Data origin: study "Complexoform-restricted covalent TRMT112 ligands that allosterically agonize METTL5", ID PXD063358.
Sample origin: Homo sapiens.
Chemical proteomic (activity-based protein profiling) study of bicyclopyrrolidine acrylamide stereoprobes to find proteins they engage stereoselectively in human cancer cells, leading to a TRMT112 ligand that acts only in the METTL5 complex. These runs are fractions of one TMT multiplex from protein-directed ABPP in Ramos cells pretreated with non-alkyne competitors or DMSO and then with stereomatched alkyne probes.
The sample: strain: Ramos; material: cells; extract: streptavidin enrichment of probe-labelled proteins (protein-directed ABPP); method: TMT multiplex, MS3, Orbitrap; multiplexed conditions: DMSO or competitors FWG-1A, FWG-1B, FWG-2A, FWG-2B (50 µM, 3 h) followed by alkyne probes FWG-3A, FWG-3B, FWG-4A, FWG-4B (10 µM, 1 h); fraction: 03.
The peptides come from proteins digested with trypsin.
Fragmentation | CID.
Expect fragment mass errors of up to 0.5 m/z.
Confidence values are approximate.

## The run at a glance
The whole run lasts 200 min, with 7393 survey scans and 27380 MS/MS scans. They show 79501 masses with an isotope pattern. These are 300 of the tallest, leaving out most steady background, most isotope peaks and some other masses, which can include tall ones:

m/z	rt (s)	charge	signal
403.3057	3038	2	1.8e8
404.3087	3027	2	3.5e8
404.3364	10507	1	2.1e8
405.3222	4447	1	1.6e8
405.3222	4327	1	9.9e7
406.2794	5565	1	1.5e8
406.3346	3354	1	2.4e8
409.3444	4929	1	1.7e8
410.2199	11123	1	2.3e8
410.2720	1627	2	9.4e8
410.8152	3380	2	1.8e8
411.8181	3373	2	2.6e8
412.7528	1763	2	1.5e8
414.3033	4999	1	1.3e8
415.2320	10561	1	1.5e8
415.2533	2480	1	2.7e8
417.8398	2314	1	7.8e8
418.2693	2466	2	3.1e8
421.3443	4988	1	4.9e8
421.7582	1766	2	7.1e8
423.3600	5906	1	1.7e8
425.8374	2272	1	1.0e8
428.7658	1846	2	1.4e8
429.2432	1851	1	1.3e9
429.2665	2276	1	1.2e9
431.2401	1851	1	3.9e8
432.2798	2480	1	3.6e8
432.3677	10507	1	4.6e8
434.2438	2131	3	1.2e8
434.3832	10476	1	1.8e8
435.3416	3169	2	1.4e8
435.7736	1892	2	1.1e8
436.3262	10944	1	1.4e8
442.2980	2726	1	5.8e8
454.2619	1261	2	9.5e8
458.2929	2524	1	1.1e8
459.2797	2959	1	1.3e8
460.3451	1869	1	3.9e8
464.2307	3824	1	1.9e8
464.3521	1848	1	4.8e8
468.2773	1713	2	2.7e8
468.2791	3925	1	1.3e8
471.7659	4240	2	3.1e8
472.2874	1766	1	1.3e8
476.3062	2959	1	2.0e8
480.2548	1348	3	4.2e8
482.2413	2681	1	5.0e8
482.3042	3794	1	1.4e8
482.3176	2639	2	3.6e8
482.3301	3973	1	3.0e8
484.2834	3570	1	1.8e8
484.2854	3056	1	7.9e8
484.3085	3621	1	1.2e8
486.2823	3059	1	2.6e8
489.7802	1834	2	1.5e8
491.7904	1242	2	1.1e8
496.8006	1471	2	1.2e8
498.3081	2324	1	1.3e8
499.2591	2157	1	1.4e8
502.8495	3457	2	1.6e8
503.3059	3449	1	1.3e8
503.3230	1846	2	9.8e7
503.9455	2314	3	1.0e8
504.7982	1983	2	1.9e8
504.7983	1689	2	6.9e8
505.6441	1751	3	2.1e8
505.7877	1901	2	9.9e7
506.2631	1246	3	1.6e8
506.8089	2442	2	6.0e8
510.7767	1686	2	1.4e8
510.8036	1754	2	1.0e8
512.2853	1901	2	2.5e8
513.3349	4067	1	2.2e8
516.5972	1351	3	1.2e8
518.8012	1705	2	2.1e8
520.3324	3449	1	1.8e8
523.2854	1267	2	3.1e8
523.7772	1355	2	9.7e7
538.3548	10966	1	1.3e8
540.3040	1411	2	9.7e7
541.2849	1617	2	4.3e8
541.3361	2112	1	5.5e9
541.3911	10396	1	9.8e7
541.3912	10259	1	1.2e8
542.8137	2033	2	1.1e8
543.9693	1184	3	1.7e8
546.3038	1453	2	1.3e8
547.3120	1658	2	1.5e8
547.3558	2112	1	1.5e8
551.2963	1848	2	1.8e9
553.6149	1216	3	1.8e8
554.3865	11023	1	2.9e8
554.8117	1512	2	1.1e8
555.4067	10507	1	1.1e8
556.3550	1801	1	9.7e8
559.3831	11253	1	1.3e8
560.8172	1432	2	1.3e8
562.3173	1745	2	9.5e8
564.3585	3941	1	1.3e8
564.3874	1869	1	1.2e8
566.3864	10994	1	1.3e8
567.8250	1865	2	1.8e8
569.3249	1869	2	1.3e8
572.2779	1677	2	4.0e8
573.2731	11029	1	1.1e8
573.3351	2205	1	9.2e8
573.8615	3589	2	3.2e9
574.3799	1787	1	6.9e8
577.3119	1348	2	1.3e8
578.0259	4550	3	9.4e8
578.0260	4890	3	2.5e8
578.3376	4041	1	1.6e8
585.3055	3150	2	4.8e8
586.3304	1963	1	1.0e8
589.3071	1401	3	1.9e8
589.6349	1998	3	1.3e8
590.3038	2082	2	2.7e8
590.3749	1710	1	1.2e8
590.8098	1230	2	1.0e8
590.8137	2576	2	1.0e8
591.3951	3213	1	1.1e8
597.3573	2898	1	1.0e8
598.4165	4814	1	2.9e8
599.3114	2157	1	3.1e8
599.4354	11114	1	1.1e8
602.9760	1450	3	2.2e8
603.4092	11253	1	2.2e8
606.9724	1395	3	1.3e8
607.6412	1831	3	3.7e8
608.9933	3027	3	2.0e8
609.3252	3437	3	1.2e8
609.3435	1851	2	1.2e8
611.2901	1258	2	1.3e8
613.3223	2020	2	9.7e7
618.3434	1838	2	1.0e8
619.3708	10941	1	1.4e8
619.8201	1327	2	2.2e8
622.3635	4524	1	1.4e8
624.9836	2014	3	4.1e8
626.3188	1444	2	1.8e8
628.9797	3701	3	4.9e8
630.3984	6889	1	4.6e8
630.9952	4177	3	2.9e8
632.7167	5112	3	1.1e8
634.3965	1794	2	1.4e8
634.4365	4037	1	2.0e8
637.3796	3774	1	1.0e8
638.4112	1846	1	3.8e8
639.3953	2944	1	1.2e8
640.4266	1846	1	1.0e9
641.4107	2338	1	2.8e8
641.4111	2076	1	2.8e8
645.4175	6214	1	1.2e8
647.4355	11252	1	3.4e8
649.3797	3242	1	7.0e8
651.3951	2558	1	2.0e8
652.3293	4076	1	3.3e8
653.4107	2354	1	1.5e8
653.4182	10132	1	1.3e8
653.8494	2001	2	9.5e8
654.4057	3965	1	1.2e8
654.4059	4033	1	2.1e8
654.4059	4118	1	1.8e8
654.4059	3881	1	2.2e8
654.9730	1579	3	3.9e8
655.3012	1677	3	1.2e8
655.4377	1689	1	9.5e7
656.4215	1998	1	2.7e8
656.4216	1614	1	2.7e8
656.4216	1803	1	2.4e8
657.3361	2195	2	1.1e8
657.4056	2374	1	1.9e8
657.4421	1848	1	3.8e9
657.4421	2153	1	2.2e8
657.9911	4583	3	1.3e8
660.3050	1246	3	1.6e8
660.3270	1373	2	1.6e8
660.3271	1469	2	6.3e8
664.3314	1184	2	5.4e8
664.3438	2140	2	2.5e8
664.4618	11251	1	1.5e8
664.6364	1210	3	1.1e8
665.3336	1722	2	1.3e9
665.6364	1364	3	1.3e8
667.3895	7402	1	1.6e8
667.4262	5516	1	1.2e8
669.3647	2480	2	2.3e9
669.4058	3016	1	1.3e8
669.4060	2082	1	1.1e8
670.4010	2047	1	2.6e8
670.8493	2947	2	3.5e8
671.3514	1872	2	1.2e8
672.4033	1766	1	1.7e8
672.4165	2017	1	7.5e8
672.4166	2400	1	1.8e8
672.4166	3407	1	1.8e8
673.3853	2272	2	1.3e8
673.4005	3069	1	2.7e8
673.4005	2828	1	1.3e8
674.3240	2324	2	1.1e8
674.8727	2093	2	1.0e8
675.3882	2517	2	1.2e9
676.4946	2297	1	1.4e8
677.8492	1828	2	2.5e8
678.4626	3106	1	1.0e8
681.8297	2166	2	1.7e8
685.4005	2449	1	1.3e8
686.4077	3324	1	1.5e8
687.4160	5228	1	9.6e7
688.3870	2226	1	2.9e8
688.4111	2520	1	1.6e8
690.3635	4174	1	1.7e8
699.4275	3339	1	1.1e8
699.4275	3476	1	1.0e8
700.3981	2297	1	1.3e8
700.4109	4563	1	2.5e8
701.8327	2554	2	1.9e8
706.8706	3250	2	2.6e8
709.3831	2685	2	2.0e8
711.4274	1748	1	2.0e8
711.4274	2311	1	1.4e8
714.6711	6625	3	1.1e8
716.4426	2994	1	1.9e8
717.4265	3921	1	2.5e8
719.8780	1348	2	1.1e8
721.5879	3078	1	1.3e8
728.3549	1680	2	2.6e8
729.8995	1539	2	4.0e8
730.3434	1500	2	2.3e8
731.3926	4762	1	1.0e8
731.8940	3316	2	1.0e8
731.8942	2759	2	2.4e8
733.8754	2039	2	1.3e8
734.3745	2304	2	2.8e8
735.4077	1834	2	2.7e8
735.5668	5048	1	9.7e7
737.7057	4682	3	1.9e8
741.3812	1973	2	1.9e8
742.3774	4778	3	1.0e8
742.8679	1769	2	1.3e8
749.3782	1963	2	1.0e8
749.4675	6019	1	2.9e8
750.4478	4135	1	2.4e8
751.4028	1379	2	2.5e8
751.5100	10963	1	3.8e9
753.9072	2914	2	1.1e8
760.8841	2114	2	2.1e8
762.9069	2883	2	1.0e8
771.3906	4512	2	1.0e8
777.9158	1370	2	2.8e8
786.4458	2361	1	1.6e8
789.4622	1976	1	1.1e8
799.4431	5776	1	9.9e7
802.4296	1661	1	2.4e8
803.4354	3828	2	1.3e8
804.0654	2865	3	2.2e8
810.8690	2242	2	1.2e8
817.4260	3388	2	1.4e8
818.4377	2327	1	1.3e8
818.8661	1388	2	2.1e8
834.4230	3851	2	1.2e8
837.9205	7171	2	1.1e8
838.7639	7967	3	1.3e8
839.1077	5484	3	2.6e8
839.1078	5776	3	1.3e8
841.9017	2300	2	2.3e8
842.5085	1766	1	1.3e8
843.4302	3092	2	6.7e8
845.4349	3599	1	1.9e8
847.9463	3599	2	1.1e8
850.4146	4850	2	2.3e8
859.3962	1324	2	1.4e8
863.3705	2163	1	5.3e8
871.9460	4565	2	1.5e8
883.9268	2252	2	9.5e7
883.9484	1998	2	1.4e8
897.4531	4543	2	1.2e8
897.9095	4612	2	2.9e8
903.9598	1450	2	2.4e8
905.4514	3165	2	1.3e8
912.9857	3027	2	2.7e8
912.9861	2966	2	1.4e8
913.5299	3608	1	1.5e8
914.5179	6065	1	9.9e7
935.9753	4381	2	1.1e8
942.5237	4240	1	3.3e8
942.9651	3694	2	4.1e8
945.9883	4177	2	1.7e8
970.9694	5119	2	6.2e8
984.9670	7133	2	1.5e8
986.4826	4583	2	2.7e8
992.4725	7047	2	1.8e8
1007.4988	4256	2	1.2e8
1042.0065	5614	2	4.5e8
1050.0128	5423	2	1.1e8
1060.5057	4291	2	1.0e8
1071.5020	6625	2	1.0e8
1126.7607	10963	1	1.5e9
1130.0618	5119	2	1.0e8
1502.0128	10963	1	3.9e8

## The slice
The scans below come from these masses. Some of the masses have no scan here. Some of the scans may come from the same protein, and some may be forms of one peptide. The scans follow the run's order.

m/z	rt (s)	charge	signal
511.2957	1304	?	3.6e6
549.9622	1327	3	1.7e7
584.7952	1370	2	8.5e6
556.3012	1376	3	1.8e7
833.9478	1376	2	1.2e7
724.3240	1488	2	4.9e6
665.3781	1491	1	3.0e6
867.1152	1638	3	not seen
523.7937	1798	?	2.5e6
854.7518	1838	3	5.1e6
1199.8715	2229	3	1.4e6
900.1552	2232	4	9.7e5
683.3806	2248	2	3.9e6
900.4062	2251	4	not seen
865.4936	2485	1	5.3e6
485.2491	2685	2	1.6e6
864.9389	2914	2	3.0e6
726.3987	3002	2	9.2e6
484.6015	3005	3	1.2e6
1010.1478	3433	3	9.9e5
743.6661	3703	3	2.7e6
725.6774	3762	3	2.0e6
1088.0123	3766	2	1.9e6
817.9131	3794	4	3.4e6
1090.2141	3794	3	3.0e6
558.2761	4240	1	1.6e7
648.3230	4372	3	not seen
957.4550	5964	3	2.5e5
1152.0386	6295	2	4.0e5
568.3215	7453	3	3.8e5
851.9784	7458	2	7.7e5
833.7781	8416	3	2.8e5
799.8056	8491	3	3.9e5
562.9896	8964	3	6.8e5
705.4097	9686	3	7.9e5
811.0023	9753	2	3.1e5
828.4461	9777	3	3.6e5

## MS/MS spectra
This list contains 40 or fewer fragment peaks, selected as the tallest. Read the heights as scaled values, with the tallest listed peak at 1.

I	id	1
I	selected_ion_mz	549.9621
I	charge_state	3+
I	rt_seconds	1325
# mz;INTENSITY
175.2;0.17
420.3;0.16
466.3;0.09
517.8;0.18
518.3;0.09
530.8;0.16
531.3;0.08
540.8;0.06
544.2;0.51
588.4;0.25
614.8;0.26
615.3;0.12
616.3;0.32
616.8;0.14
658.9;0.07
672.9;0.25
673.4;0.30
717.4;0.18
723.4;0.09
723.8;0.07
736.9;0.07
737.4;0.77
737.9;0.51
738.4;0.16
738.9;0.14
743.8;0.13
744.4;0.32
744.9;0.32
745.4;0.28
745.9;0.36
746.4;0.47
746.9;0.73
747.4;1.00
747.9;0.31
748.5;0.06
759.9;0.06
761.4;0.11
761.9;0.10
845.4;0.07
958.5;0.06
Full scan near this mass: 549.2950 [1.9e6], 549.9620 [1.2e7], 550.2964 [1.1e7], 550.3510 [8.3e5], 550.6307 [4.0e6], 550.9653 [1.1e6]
Rank 1: (tmtpro)-DRNLQEGNLER [0.99]
From: Transmembrane emp24 domain-containing protein 1 (TMED1, Q13445)
Ion assignments: 175.2 y1+; 420.3 b1+; 466.3 b5++; 530.8 b6++; 531.3 y4+; 544.2 precursor-H2O+++; 588.4 y5+; 614.8 y10++; 616.3 b8++; 672.9 b9++; 717.4 y6+; 737.4 b10++; 845.4 y7+; 958.5 y8+

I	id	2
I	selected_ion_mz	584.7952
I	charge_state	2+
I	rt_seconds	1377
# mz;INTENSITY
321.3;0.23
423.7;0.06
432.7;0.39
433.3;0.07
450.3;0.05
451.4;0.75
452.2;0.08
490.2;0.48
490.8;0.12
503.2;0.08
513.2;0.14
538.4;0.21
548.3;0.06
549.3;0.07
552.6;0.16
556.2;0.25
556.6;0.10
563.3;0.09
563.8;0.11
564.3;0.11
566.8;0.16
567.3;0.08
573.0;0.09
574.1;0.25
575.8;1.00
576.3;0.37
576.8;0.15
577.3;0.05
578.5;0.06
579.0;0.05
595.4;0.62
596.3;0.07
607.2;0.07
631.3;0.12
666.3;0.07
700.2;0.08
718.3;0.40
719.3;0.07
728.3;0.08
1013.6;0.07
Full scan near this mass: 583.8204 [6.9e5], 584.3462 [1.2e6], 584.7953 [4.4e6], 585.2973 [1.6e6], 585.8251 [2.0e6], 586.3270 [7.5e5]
Rank 1: (ac)-M(ox)DPTAGSK(tmtpro) [0.99]
From: Serine/threonine-protein kinase greatwall (MASTL, Q96GX5)
Ion assignments: 432.7 y6++; 451.4 y1+; 452.2 y1+ 13C; 490.2 y7++; 503.2 b4+; 538.4 y2+; 556.2 b5-H2O+; 574.1 b5+; 575.8 precursor-H2O++; 595.4 y3+; 596.3 y3+ 13C; 631.3 b6+; 666.3 y4+; 700.2 b7-H2O+; 718.3 b7+; 719.3 b7+ 13C

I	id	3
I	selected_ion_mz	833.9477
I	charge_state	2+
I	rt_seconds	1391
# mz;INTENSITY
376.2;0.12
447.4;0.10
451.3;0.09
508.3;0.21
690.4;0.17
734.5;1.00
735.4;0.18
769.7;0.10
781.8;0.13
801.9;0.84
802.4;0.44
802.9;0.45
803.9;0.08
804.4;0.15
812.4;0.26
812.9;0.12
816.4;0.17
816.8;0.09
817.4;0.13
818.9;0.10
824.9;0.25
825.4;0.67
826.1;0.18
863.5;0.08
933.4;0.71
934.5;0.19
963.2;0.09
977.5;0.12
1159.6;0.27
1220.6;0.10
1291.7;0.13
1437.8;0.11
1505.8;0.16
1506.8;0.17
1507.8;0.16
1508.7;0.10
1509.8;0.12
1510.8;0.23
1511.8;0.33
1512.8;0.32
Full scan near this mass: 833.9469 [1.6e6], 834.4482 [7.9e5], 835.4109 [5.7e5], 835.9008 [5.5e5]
Rank 1: (tmtpro)-AANENEPEGK(tmtpro) [0.99]
From: Disks large-associated protein 5 (DLGAP5, Q15398)
Ion assignments: 376.2 b1+; 447.4 b2+; 451.3 y1+; 508.3 y2+; 690.4 b4+; 734.5 y4+; 735.4 y4+ 13C; 804.4 b5+; 825.4 precursor-H2O++; 863.5 y5+; 933.4 b6+; 934.5 b6+ 13C; 977.5 y6+; 1159.6 b8+; 1220.6 y8+; 1291.7 y9+

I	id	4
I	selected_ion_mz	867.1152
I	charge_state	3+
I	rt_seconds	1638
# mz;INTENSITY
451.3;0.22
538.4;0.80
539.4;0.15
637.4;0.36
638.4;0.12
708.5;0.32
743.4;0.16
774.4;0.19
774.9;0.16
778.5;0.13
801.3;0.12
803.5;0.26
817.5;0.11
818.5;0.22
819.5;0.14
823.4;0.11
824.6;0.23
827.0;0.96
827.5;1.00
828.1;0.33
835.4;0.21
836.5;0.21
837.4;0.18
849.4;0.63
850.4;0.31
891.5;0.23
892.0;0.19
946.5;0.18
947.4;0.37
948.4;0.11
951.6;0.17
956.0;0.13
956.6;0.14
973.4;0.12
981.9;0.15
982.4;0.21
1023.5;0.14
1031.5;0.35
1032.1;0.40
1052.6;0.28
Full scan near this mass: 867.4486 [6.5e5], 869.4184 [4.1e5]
Rank 1: SQSEEQEEPAK(tmtpro)TDQAVSK(tmtpro) [0.99]
From: Calcium-independent phospholipase A2-gamma (PNPLA8, Q9NP80)
Ion assignments: 451.3 y1+; 538.4 y2+; 539.4 y2+ 13C; 637.4 y3+; 638.4 y3+ 13C; 708.5 y4+; 774.4 b11++; 778.5 y9++; 801.3 b7-NH3+; 827.5 y10++; 836.5 y5+; 891.5 y11++; 946.5 b14++; 947.4 b8+; 948.4 b8+ 13C; 951.6 y6+; 956.0 y12++; 981.9 b15++; 1031.5 b16++; 1052.6 y7+

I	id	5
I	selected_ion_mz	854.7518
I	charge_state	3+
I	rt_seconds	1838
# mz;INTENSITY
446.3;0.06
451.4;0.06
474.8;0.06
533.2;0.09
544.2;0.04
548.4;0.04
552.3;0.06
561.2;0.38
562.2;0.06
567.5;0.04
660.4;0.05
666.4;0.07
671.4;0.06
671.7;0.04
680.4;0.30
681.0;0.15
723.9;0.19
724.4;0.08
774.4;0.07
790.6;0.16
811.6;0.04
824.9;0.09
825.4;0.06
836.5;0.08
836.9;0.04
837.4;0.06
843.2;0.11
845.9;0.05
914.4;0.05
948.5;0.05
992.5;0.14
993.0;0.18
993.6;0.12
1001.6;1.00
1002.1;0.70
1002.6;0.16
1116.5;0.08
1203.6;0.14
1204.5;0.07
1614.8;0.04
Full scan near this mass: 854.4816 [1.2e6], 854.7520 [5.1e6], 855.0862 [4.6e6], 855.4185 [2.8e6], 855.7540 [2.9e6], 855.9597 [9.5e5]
Rank 1: NEM(ox)GIPQQTTSPENAGPQNTK(tmtpro) [0.99]
From: Disks large-associated protein 5 (DLGAP5, Q15398)
Ion assignments: 446.3 y5++; 451.4 y1+; 474.8 y6++; 533.2 a5+; 544.2 b5-NH3+; 552.3 y2+; 561.2 b5+; 562.2 b5+ 13C; 567.5 y8++; 666.4 y3+; 671.4 y10-H2O++; 680.4 y10++; 723.9 y11++; 774.4 y12++; 824.9 y13++; 836.5 b16++; 914.4 b8+; 948.5 y6+; 992.5 y16-H2O++; 1001.6 y16++; 1116.5 b10+; 1203.6 b11+; 1204.5 b11+ 13C; 1614.8 b15+

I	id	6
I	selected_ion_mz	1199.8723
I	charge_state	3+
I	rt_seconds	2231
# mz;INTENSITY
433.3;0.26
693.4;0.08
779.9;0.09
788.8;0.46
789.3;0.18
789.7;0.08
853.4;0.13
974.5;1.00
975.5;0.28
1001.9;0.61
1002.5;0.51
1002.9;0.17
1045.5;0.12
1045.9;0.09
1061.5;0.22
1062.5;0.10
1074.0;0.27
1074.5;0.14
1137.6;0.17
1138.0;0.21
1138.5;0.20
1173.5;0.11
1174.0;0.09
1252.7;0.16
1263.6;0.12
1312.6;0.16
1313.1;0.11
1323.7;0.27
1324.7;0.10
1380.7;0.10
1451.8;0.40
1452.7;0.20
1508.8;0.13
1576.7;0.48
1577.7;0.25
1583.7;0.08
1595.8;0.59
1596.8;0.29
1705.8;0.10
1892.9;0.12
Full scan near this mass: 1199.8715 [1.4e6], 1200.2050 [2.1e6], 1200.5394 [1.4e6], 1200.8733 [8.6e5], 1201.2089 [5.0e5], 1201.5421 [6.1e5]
Rank 1: (tmtpro)-QPGSTAQYDAGAGSPEAEPTDSDSPPSSSADASR [0.90]
From: Cyclin-G-associated kinase (GAK, O14976)
Ion assignments: 433.3 b1+; 693.4 y7+; 788.8 y16++; 853.4 y17++; 974.5 y10+ or b7+; 1001.9 y20++; 1045.5 y21++; 1061.5 y11+; 1062.5 y11+ 13C; 1074.0 y22++; 1137.6 b8+; 1138.0 y24++; 1173.5 y25++; 1252.7 b9+; 1263.6 y13+; 1312.6 y27++ or b24++; 1323.7 b10+; 1324.7 b10+ 13C; 1380.7 b11+; 1451.8 b12+; 1452.7 b12+ 13C; 1508.8 b13+; 1576.7 y16+; 1577.7 y16+ 13C; 1595.8 b14+; 1596.8 b14+ 13C; 1705.8 y17+; 1892.9 b17+

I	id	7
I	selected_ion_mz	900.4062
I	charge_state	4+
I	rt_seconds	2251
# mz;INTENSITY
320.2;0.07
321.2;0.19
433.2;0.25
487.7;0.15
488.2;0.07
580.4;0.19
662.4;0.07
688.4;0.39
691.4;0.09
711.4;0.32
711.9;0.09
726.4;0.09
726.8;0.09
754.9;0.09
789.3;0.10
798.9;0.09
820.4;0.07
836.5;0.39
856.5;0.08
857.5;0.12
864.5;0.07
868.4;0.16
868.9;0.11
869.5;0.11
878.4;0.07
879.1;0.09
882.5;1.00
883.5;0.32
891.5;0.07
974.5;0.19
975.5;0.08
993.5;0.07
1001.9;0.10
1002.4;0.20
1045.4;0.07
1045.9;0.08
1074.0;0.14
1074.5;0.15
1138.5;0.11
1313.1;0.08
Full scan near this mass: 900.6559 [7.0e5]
Rank 1: (tmtpro)-QPGSTAQYDAGAGSPEAEPTDSDSPPSSSADASR via the M+1 peak [0.55]
From: Cyclin-G-associated kinase (GAK, O14976), if the peptide is right
Ion assignments: 433.2 b1+; 487.7 y10++ or b7++; 662.4 b10++; 726.4 b12++; 754.9 b13++; 974.5 y10+ or b7+; 1001.9 y20++; 1045.9 y21++; 1074.0 y22++

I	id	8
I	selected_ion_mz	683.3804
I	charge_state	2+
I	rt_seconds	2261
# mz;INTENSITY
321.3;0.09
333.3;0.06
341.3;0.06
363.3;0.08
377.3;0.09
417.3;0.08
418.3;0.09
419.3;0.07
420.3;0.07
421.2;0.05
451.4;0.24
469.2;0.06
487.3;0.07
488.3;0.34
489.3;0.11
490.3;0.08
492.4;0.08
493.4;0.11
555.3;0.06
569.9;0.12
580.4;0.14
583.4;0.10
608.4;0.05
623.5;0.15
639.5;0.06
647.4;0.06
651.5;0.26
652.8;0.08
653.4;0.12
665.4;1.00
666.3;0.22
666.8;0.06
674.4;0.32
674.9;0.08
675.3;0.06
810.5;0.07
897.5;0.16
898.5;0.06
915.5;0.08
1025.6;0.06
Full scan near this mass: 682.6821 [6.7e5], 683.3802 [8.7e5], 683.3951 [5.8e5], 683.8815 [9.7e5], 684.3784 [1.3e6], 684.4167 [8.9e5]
Rank 1: NILQSETEK(tmtpro) [0.99]
From: Disks large-associated protein 5 (DLGAP5, Q15398)
Ion assignments: 341.3 b3+; 451.4 y1+; 469.2 b4+; 569.9 y7++; 580.4 y2+; 674.4 precursor-H2O++; 810.5 y4+; 897.5 y5+; 915.5 b8+; 1025.6 y6+

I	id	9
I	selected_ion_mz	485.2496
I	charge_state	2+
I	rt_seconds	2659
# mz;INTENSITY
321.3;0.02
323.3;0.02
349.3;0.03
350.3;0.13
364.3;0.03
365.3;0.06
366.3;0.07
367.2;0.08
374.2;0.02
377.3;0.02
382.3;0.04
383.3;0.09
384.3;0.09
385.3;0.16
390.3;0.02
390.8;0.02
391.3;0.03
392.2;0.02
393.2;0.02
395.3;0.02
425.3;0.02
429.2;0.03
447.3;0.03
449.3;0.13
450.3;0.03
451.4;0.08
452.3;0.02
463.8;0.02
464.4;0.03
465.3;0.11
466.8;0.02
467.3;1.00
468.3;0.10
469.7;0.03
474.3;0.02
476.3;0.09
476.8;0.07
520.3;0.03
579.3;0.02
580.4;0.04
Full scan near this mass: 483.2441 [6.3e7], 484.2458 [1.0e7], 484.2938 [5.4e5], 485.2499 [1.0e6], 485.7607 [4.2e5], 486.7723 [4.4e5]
Rank 1: (ac)-MPPPRSSR [0.25]
From: Ral guanine nucleotide dissociation stimulator-like 2 (RGL2, O15211), if the peptide is right
Ion assignments: 349.3 y3+; 350.3 y6++ or b3-H2O+; 447.3 b4-H2O+; 465.3 b4+; 476.3 precursor-H2O++

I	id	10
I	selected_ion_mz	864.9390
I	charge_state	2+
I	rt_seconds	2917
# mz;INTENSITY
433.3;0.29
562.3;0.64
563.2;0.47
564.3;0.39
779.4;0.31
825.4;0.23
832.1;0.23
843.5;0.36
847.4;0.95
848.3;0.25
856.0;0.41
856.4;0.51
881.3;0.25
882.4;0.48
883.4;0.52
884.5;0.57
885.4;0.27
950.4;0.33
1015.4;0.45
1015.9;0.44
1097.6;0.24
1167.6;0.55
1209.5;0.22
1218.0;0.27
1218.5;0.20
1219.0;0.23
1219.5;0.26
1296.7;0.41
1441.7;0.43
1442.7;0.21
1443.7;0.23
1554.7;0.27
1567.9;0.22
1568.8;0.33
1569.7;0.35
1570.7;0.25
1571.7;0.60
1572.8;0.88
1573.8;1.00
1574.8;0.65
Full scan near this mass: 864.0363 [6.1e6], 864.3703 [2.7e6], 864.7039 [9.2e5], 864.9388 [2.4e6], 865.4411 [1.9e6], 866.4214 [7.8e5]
Rank 1: (tmtpro)-QETGTEFSQELR [0.99]
From: IQ calmodulin-binding motif-containing protein 1 (IQCB1, Q15051)
Ion assignments: 433.3 b1+; 562.3 b2+; 779.4 y6+; 856.0 precursor-H2O++; 950.4 b6+; 1097.6 b7+; 1167.6 y10+; 1296.7 y11+; 1441.7 b10+; 1442.7 b10+ 13C; 1554.7 b11+

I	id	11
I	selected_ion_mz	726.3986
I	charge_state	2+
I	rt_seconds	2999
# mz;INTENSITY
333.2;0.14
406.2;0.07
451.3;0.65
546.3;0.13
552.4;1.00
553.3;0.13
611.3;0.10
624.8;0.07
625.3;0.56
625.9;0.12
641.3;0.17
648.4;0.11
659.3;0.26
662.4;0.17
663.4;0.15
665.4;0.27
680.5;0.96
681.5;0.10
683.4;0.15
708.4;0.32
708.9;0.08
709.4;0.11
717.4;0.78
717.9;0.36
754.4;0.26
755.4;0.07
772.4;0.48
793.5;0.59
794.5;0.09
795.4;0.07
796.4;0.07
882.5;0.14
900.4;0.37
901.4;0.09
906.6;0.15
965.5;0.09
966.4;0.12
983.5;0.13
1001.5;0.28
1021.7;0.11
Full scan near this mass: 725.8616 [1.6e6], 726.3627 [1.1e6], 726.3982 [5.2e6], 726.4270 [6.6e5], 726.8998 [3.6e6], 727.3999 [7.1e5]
Rank 1: TEEADLLQTK(tmtpro) [0.99]
From: Structural maintenance of chromosomes protein 2 (SMC2, O95347)
Ion assignments: 451.3 y1+; 546.3 b5+; 552.4 y2+; 553.3 y2+ 13C; 611.3 y8++; 641.3 b6-H2O+; 659.3 b6+; 662.4 y3-H2O+; 680.5 y3+; 681.5 y3+ 13C; 717.4 precursor-H2O++; 754.4 b7-H2O+; 772.4 b7+; 793.5 y4+; 794.5 y4+ 13C; 882.5 b8-H2O+; 900.4 b8+; 901.4 b8+ 13C; 906.6 y5+; 983.5 b9-H2O+; 1001.5 b9+; 1021.7 y6+

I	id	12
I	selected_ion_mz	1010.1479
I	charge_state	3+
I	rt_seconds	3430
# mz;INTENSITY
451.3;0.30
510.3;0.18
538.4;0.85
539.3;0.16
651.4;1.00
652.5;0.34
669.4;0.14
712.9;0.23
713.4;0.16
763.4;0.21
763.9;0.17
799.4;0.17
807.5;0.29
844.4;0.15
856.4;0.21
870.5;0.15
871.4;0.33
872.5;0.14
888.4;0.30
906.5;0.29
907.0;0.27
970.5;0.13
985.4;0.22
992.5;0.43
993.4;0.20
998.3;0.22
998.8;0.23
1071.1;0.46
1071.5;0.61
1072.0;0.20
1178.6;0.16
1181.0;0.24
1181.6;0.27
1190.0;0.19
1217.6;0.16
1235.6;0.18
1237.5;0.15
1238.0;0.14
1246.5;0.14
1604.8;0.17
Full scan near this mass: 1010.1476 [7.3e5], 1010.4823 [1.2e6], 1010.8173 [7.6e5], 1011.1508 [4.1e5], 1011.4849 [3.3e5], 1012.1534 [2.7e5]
Rank 1: VDSEENTLNSQTNATSGM(ox)NPDGVLSK(tmtpro) [0.99]
From: Disks large-associated protein 5 (DLGAP5, Q15398)
Ion assignments: 451.3 y1+; 510.3 y7++; 538.4 y2+; 539.3 y2+ 13C; 651.4 y3+; 652.5 y3+ 13C; 669.4 y10++; 712.9 y11++; 763.4 y12++; 807.5 y5+; 856.4 y14++; 870.5 b8-H2O+; 871.4 b8-NH3+; 872.5 b8-NH3+ 13C; 888.4 b8+; 906.5 y15++; 970.5 y16++; 985.4 b9-NH3+; 1071.1 y18++; 1217.6 b11+; 1235.6 y21++; 1246.5 b24++; 1604.8 b15+

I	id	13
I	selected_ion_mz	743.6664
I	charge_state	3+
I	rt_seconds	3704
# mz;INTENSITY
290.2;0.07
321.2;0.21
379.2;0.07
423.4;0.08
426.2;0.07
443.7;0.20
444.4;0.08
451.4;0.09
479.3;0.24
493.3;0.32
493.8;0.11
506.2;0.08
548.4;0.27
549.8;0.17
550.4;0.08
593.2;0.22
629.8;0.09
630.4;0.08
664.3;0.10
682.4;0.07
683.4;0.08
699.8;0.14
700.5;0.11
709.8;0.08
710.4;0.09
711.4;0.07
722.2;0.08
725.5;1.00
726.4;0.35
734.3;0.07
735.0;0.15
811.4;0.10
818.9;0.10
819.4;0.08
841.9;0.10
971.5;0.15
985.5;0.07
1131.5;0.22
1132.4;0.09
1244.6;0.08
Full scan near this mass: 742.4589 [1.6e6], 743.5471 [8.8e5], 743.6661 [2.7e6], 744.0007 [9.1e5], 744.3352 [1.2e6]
Rank 1: (tmtpro)-AHEDEVLC(cam)C(cam)AFSTDDR [0.99]
From: Apoptotic protease-activating factor 1 (APAF1, O14727)
Ion assignments: 290.2 y2+; 379.2 b4++; 443.7 b5++; 493.3 b6++; 506.2 y4+; 549.8 b7++; 593.2 y5+; 629.8 b8++; 709.8 b9++; 811.4 y7+; 818.9 b11++; 971.5 y8+; 985.5 b6+; 1131.5 y9+; 1132.4 y9+ 13C; 1244.6 y10+

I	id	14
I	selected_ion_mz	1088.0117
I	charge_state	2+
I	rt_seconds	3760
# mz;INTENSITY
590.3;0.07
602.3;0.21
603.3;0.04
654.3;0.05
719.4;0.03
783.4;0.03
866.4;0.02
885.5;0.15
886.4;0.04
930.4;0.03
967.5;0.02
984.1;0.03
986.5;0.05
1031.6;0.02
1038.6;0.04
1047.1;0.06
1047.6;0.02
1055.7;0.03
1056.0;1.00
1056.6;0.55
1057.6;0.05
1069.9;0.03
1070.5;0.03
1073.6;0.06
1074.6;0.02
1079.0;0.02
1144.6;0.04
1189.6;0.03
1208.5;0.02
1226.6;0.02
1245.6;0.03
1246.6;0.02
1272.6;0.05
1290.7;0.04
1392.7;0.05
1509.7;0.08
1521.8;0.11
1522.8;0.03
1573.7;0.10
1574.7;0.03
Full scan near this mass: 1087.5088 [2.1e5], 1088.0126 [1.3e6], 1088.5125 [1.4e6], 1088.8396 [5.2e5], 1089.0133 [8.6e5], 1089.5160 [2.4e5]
Rank 1: (tmtpro)-SM(ox)DEFTASTPADLGEAGR [0.90]
From: Wings apart-like protein homolog (WAPL, Q7Z5K2)
Ion assignments: 602.3 y6+; 603.3 y6+ 13C; 654.3 b3+; 783.4 b4+; 885.5 y9+; 886.4 y9+ 13C; 930.4 b5+; 986.5 y10+; 1055.7 y11-H2O+; 1056.6 y11-NH3+; 1057.6 y11-NH3+ 13C; 1073.6 y11+; 1079.0 precursor-H2O++; 1144.6 y12+; 1189.6 b8+; 1245.6 y13+; 1246.6 y13+ 13C; 1272.6 b9-H2O+; 1290.7 b9+; 1392.7 y14+; 1521.8 y15+; 1522.8 y15+ 13C; 1573.7 b12+; 1574.7 b12+ 13C

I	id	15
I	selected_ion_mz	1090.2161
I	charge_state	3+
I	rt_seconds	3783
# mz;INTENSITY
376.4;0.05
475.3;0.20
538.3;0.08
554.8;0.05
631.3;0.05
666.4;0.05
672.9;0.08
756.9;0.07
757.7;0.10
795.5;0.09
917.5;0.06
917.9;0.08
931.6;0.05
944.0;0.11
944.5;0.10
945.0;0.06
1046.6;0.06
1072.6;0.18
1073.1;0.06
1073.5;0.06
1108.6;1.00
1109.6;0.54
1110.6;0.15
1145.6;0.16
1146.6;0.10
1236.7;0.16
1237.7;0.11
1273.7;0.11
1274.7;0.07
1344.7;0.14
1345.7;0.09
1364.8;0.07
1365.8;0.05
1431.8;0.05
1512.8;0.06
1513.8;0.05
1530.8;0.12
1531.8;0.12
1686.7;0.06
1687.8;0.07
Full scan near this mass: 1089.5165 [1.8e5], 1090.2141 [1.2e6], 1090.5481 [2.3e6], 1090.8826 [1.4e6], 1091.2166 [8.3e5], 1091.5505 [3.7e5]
Rank 1: (tmtpro)-AVPETEDVQASVSDTAQQPSEEQSK(tmtpro) [0.99]
From: AN1-type zinc finger protein 6 (ZFAND6, Q6FIF0)
Ion assignments: 376.4 b1+; 475.3 b2+; 538.3 y2+; 554.8 y7++; 666.4 y3+; 672.9 b10++; 756.9 b12-H2O++; 795.5 y4+; 917.5 b15++; 931.6 b6+; 944.0 b16-H2O++; 1046.6 b7+; 1108.6 y7+; 1109.6 y7+ 13C; 1145.6 b8+; 1146.6 b8+ 13C; 1236.7 y8+; 1273.7 b9+; 1274.7 b9+ 13C; 1344.7 b10+; 1345.7 b10+ 13C; 1364.8 y9+; 1365.8 y9+ 13C; 1431.8 b11+; 1512.8 b12-H2O+; 1530.8 b12+; 1531.8 b12+ 13C

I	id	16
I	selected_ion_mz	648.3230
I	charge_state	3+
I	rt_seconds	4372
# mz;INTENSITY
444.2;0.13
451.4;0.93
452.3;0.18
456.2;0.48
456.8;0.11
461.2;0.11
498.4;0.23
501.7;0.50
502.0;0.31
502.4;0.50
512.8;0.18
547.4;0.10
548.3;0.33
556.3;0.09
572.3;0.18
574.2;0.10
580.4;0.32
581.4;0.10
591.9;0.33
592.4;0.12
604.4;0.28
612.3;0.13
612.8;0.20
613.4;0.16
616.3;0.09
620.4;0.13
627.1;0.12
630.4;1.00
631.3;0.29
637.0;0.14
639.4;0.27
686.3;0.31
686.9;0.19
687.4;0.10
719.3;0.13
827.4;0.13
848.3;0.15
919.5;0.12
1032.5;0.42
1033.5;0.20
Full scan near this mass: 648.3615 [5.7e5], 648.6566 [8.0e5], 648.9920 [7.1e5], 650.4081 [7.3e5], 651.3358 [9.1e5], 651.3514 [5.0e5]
Rank 1: DSQLQFEAISDEEK(tmtpro) [0.99]
From: DNA primase large subunit (PRIM2, P49643)
Ion assignments: 444.2 b4+; 451.4 y1+; 452.3 y1+ 13C; 456.2 y5++; 512.8 y6++; 548.3 y7++; 572.3 b5+; 580.4 y2+; 581.4 y2+ 13C; 612.8 y8++; 686.3 y9++; 719.3 b6+; 848.3 b7+; 919.5 b8+; 1032.5 b9+; 1033.5 b9+ 13C

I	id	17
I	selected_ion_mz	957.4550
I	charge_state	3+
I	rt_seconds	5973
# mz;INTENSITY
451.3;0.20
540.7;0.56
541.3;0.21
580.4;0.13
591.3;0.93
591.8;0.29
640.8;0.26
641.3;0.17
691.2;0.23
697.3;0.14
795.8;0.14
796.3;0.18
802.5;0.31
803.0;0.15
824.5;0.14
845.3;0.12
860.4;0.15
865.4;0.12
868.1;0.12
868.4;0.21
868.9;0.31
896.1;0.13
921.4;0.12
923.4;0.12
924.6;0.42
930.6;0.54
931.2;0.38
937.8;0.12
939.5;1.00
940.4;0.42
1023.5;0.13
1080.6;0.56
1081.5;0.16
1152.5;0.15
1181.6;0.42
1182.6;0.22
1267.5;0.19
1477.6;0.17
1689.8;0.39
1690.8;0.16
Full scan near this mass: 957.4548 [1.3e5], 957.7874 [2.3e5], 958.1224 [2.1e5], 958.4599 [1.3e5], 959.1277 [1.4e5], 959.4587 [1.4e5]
Rank 1: ESSFEESNIEDPLIVTPDC(cam)QEK(tmtpro) [0.99]
From: Serine/threonine-protein kinase greatwall (MASTL, Q96GX5)
Ion assignments: 451.3 y1+; 540.7 y6++; 580.4 y2+; 591.3 y7++; 640.8 y8++; 691.2 b6-H2O+; 697.3 y9++; 795.8 b14++; 796.3 b7+; 802.5 y11++; 845.3 b15++; 860.4 y12++; 868.4 y4+; 896.1 b16++; 924.6 y13++; 1023.5 b9+; 1080.6 y6+; 1152.5 b10+; 1181.6 y7+; 1182.6 y7+ 13C; 1267.5 b11+; 1477.6 b13+; 1689.8 b15+; 1690.8 b15+ 13C

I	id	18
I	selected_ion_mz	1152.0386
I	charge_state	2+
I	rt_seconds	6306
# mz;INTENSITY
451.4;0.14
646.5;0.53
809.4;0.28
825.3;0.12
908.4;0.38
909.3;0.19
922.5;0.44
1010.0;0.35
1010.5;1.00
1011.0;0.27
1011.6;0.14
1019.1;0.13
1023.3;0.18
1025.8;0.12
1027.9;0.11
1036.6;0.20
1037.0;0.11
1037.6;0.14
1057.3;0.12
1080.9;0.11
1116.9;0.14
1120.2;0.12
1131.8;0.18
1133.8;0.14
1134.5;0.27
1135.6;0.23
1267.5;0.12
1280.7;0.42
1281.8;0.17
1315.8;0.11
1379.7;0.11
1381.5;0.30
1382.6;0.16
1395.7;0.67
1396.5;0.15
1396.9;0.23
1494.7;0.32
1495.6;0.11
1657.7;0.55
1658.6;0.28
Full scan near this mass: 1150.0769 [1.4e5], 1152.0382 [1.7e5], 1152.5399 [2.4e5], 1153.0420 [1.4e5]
Rank 1: (tmtpro)-DLIYINDEDPSSSIESSD [0.90]
From: ETS-related transcription factor Elf-1 (ELF1, P32519)
Ion assignments: 646.5 b3+; 809.4 b4+; 908.4 y9+; 909.3 y9+ 13C; 922.5 b5+; 1023.3 y10+; 1036.6 b6+; 1134.5 b7-NH3+ or y11-H2O+; 1267.5 y12+; 1280.7 b8+; 1281.8 b8+ 13C; 1381.5 y13+; 1382.6 y13+ 13C; 1395.7 b9+; 1396.5 b9+ 13C; 1494.7 y14+; 1495.6 y14+ 13C; 1657.7 y15+; 1658.6 y15+ 13C

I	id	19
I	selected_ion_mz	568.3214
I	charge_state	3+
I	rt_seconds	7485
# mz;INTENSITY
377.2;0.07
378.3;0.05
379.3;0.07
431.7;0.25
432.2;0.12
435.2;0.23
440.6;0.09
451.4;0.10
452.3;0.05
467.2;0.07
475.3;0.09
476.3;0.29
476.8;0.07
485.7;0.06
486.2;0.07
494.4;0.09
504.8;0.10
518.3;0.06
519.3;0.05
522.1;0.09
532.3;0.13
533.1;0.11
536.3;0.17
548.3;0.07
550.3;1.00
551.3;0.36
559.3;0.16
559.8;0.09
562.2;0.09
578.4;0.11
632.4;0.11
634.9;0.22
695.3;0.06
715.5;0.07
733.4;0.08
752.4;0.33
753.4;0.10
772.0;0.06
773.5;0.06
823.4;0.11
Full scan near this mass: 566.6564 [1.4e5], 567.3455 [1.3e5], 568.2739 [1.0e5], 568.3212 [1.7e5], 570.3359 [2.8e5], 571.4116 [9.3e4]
Rank 1: (tmtpro)-TLITFAGM(ox)IPYR [0.99]
From: Nuclear pore complex protein Nup93 (NUP93, Q8N1F7)
Ion assignments: 435.2 y3+; 476.3 b6++; 485.7 y8++; 504.8 b7++; 536.3 y9++; 548.3 y4+; 578.4 b8++; 632.4 b3+; 634.9 b9++; 695.3 y5+; 715.5 b4-H2O+; 733.4 b4+; 752.4 y6+; 753.4 y6+ 13C; 823.4 y7+

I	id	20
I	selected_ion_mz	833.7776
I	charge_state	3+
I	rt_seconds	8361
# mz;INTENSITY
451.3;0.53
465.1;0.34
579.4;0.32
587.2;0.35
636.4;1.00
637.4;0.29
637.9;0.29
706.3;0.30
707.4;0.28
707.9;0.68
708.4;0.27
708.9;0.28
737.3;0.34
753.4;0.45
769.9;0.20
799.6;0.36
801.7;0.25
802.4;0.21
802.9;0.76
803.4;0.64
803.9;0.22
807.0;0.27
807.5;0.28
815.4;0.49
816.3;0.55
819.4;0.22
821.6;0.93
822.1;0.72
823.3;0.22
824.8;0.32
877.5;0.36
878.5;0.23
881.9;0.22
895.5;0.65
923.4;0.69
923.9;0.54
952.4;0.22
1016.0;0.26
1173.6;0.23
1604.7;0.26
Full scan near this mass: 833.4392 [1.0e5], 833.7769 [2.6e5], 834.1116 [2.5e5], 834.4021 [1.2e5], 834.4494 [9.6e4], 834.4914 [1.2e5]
Rank 1: (tmtpro)-FLSFM(ox)NLTC(cam)AVGTTGQK(tmtpro) [0.90]
From: Wings apart-like protein homolog (WAPL, Q7Z5K2)
Ion assignments: 451.3 y1+; 579.4 y2+; 636.4 y3+; 637.4 y3+ 13C; 637.9 b8++; 737.3 y4+; 753.4 b10++; 799.6 b4+; 802.9 b11++; 877.5 y6-H2O+; 881.9 b13++; 895.5 y6+; 923.4 b14-H2O++; 952.4 b15-H2O++ or b15-NH3++; 1173.6 b7+; 1604.7 b11+

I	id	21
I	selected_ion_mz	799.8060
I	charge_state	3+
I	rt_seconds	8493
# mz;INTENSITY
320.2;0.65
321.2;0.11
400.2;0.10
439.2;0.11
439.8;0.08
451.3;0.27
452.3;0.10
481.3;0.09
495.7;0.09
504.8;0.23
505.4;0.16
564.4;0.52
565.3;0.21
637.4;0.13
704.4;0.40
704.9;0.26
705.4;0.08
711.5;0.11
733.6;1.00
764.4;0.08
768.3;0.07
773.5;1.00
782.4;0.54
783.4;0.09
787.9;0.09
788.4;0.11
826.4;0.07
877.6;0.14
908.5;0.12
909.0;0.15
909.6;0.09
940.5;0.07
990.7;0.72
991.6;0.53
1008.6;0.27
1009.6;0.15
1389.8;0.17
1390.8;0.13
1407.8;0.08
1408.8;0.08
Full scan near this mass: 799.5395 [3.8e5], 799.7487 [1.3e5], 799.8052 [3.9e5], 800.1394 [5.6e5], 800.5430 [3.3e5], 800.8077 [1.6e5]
Rank 1: (tmtpro)-FILQAIPSSQPM(ox)TVLK(tmtpro) [0.99]
From: ETS-related transcription factor Elf-1 (ELF1, P32519)
Ion assignments: 439.8 b5++; 451.3 y1+; 504.8 y6++; 564.4 y2+; 704.4 y10++; 764.4 y4+; 787.9 y12-NH3++ or y12-H2O++; 877.6 b5+; 990.7 b6+; 991.6 b6+ 13C; 1008.6 y6+; 1009.6 y6+ 13C; 1389.8 b10+; 1390.8 b10+ 13C; 1407.8 y10+; 1408.8 y10+ 13C

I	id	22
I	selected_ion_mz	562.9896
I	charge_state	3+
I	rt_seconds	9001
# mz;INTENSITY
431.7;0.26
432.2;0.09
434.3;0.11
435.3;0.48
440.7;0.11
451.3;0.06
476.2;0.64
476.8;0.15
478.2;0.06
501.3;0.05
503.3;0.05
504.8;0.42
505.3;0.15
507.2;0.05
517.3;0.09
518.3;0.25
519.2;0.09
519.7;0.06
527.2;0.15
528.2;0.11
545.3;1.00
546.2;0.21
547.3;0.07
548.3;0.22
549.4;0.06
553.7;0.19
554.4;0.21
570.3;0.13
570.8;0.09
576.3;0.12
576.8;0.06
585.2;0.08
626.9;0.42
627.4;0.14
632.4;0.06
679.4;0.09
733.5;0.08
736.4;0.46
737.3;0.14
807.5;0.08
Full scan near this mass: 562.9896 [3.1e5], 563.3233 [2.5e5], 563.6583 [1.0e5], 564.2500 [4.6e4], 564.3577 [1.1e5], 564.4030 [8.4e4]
Against scan 19, the neutral mass is about 16.00 Da lighter. Recurring here: scan 19's b3+, b4+, b6++, b7++, y3+ and y4+. Shifted by that mass, divided by the ion's charge: scan 19's b8++ to 570.3, b9++ to 626.9, y5+ to 679.4, y6+ to 736.4, y7+ to 807.5.
Rank 1: (tmtpro)-TLITFAGMIPYR [0.99]
From: Nuclear pore complex protein Nup93 (NUP93, Q8N1F7)
Ion assignments: 435.3 y3+; 476.2 b6++; 478.2 y8++; 501.3 b2-H2O+; 504.8 b7++; 548.3 y4+; 549.4 y4+ 13C; 570.3 b8++; 626.9 b9++; 632.4 b3+; 679.4 y5+; 733.5 b4+; 736.4 y6+; 737.3 y6+ 13C; 807.5 y7+

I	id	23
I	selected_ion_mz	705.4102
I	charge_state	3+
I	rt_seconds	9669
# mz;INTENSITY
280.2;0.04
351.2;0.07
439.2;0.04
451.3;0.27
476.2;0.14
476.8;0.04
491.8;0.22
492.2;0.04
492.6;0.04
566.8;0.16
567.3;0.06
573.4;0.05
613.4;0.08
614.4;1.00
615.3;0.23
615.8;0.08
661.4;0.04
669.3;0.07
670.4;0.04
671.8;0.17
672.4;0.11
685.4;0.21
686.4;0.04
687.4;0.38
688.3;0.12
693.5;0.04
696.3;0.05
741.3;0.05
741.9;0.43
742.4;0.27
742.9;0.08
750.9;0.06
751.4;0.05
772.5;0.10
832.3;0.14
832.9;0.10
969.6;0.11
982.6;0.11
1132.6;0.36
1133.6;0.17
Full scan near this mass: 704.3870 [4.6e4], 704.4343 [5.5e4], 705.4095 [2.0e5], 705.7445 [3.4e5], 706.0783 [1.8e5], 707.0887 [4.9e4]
Rank 1: (tmtpro)-FVVATFYPLSAYK(tmtpro) [0.99]
From: Serine/threonine-protein kinase Kist (UHMK1, Q8TAS1)
Ion assignments: 451.3 y1+; 476.2 b6-H2O++; 491.8 y6++; 566.8 b7++; 573.4 y7++; 614.4 y2+; 615.8 b8++; 671.8 b9++; 685.4 y3+; 686.4 y3+ 13C; 693.5 a4+; 741.9 b11-H2O++; 750.9 b11++; 772.5 y4+; 832.9 b12++; 969.6 b6+; 982.6 y6+; 1132.6 b7+; 1133.6 b7+ 13C

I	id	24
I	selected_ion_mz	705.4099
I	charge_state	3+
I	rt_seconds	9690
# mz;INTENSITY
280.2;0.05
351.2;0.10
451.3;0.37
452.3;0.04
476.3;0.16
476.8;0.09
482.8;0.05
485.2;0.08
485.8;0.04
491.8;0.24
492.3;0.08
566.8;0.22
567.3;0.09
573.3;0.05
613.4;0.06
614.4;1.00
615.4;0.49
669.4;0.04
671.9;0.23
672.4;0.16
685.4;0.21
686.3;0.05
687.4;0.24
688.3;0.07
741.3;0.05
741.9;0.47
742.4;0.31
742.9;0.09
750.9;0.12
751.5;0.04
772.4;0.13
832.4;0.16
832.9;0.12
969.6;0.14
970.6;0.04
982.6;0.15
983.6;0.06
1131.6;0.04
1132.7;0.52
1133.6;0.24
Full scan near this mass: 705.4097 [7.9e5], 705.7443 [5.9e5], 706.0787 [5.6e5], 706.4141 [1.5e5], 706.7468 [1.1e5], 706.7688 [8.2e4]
Same precursor as scan 23 and at about the same time. Recurring here: scan 23's b12++, y1+, y2+, y3+, y4+, y6+, y6++ and y7++.
Rank 1: (tmtpro)-FVVATFYPLSAYK(tmtpro) [0.99]
From: Serine/threonine-protein kinase Kist (UHMK1, Q8TAS1)
Ion assignments: 451.3 y1+; 452.3 b1+; 476.3 b6-H2O++; 482.8 y6-H2O++; 485.2 b6++; 491.8 y6++; 566.8 b7++; 573.3 y7++; 614.4 y2+; 671.9 b9++; 685.4 y3+; 686.3 y3+ 13C; 741.9 b11-H2O++; 750.9 b11++; 772.4 y4+; 832.9 b12++; 969.6 b6+; 970.6 b6+ 13C; 982.6 y6+; 983.6 y6+ 13C; 1132.7 b7+; 1133.6 b7+ 13C

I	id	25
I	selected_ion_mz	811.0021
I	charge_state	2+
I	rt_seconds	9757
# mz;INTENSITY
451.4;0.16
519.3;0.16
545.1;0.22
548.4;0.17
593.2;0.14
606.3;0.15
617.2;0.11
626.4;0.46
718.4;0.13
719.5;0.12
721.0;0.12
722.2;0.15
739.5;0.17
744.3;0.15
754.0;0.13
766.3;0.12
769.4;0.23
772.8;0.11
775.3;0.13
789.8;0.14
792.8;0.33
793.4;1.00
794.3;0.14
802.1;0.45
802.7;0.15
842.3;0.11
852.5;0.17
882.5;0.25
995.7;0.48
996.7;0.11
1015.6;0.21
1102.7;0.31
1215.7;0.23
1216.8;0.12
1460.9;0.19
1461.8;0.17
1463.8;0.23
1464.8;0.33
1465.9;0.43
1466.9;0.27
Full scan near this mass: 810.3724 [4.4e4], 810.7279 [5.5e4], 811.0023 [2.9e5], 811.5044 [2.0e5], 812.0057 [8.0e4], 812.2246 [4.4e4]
Rank 1: (tmtpro)-TLSYLLPLLQR [0.99]
From: Probable ATP-dependent RNA helicase DDX28 (DDX28, Q9NUL7)
Ion assignments: 519.3 b2+; 606.3 b3+; 626.4 y5+; 739.5 y6+; 769.4 b4+; 802.1 precursor-H2O++; 852.5 y7+; 882.5 b5+; 995.7 b6+; 996.7 b6+ 13C; 1015.6 y8+; 1102.7 y9+; 1215.7 y10+; 1216.8 y10+ 13C

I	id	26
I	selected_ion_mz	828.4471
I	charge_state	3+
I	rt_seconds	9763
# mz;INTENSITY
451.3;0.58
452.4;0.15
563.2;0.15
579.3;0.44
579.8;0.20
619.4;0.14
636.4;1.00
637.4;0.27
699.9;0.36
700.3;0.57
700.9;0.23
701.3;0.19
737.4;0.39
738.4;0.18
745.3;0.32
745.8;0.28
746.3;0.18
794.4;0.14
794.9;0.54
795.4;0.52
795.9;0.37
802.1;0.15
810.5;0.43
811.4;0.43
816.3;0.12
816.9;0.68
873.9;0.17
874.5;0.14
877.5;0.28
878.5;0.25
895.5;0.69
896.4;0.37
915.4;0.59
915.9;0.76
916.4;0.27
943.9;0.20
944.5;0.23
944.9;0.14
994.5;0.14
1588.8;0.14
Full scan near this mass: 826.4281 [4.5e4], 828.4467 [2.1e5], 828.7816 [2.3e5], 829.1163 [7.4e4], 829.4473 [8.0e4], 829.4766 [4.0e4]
Relative to scan 20, this peptide measures about 15.99 Da lighter. Shared peaks include that scan's y1+, y2+, y3+, y4+ and y6+. Shifted by that mass, divided by the ion's charge: scan 20's b10++ to 745.3, b11+ to 1588.8, b11++ to 794.9, b13++ to 873.9.
Rank 1: (tmtpro)-FLSFMNLTC(cam)AVGTTGQK(tmtpro) [0.99]
From: Wings apart-like protein homolog (WAPL, Q7Z5K2)
Ion assignments: 451.3 y1+; 579.3 y2+; 619.4 y3-NH3+; 636.4 y3+; 637.4 y3+ 13C; 737.4 y4+; 738.4 y4+ 13C; 745.3 b10++; 794.9 b11++; 873.9 b13++; 877.5 y6-H2O+; 895.5 y6+; 896.4 y6+ 13C; 915.4 b14-H2O++; 943.9 b15-H2O++; 994.5 y7+; 1588.8 b11+

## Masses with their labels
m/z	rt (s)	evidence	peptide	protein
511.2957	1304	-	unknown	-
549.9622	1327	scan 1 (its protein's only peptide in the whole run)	(tmtpro)-DRNLQEGNLER	TMED1 (rests on one peptide)
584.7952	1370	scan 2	(ac)-M(ox)DPTAGSK(tmtpro)	MASTL
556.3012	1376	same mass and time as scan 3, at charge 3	(tmtpro)-AANENEPEGK(tmtpro)	DLGAP5
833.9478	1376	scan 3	(tmtpro)-AANENEPEGK(tmtpro)	DLGAP5
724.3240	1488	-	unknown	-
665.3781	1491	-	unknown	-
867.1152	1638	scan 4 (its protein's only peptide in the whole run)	SQSEEQEEPAK(tmtpro)TDQAVSK(tmtpro)	PNPLA8 (rests on one peptide)
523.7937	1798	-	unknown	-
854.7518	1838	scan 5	NEM(ox)GIPQQTTSPENAGPQNTK(tmtpro)	DLGAP5
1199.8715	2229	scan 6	(tmtpro)-QPGSTAQYDAGAGSPEAEPTDSDSPPSSSADASR	GAK
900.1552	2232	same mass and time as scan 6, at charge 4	(tmtpro)-QPGSTAQYDAGAGSPEAEPTDSDSPPSSSADASR	GAK
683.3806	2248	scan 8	NILQSETEK(tmtpro)	DLGAP5
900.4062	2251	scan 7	(tmtpro)-QPGSTAQYDAGAGSPEAEPTDSDSPPSSSADASR via the M+1 peak (uncertain)	GAK, if the peptide is right
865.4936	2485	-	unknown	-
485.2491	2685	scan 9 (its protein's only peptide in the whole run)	(ac)-MPPPRSSR (only a guess)	RGL2, if the peptide is right (rests on one peptide)
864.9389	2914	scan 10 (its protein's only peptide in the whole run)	(tmtpro)-QETGTEFSQELR	IQCB1 (rests on one peptide)
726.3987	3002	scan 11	TEEADLLQTK(tmtpro)	SMC2
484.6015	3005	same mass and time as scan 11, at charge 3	TEEADLLQTK(tmtpro)	SMC2
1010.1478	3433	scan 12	VDSEENTLNSQTNATSGM(ox)NPDGVLSK(tmtpro)	DLGAP5
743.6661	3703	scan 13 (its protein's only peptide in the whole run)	(tmtpro)-AHEDEVLC(cam)C(cam)AFSTDDR	APAF1 (rests on one peptide)
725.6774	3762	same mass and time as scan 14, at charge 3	(tmtpro)-SM(ox)DEFTASTPADLGEAGR	WAPL
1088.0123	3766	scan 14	(tmtpro)-SM(ox)DEFTASTPADLGEAGR	WAPL
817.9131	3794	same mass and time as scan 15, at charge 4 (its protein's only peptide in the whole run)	(tmtpro)-AVPETEDVQASVSDTAQQPSEEQSK(tmtpro)	ZFAND6 (rests on one peptide)
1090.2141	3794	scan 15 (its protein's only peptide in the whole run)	(tmtpro)-AVPETEDVQASVSDTAQQPSEEQSK(tmtpro)	ZFAND6 (rests on one peptide)
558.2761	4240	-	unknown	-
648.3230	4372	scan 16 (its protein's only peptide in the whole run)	DSQLQFEAISDEEK(tmtpro)	PRIM2 (rests on one peptide)
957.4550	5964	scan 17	ESSFEESNIEDPLIVTPDC(cam)QEK(tmtpro)	MASTL
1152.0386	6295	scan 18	(tmtpro)-DLIYINDEDPSSSIESSD	ELF1
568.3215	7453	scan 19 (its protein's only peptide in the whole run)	(tmtpro)-TLITFAGM(ox)IPYR	NUP93 (rests on one peptide)
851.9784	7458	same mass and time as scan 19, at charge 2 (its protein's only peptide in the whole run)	(tmtpro)-TLITFAGM(ox)IPYR	NUP93 (rests on one peptide)
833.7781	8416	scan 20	(tmtpro)-FLSFM(ox)NLTC(cam)AVGTTGQK(tmtpro)	WAPL
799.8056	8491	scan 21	(tmtpro)-FILQAIPSSQPM(ox)TVLK(tmtpro)	ELF1
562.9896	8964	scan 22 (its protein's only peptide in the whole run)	(tmtpro)-TLITFAGMIPYR	NUP93 (rests on one peptide)
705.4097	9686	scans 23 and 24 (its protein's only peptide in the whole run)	(tmtpro)-FVVATFYPLSAYK(tmtpro)	UHMK1 (rests on one peptide)
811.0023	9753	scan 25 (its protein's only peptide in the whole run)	(tmtpro)-TLSYLLPLLQR	DDX28 (rests on one peptide)
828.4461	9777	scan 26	(tmtpro)-FLSFMNLTC(cam)AVGTTGQK(tmtpro)	WAPL

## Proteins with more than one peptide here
- Scans 2 and 17: 2 peptides of Serine/threonine-protein kinase greatwall (MASTL, Q96GX5). These scans cover residues 1-8 and 596-617 of its 879 residues.
- Scans 3, 5, 8 and 12: 4 peptides of Disks large-associated protein 5 (DLGAP5, Q15398). These scans cover residues 232-241, 264-289, 435-443 and 652-672 of its 846 residues.
- Scans 14, 20 and 26: 2 peptides of Wings apart-like protein homolog (WAPL, Q7Z5K2). These scans cover residues 380-397 and 1162-1178 of its 1190 residues.
- Scans 18 and 21: 2 peptides of ETS-related transcription factor Elf-1 (ELF1, P32519). These scans cover residues 295-312 and 466-481 of its 619 residues.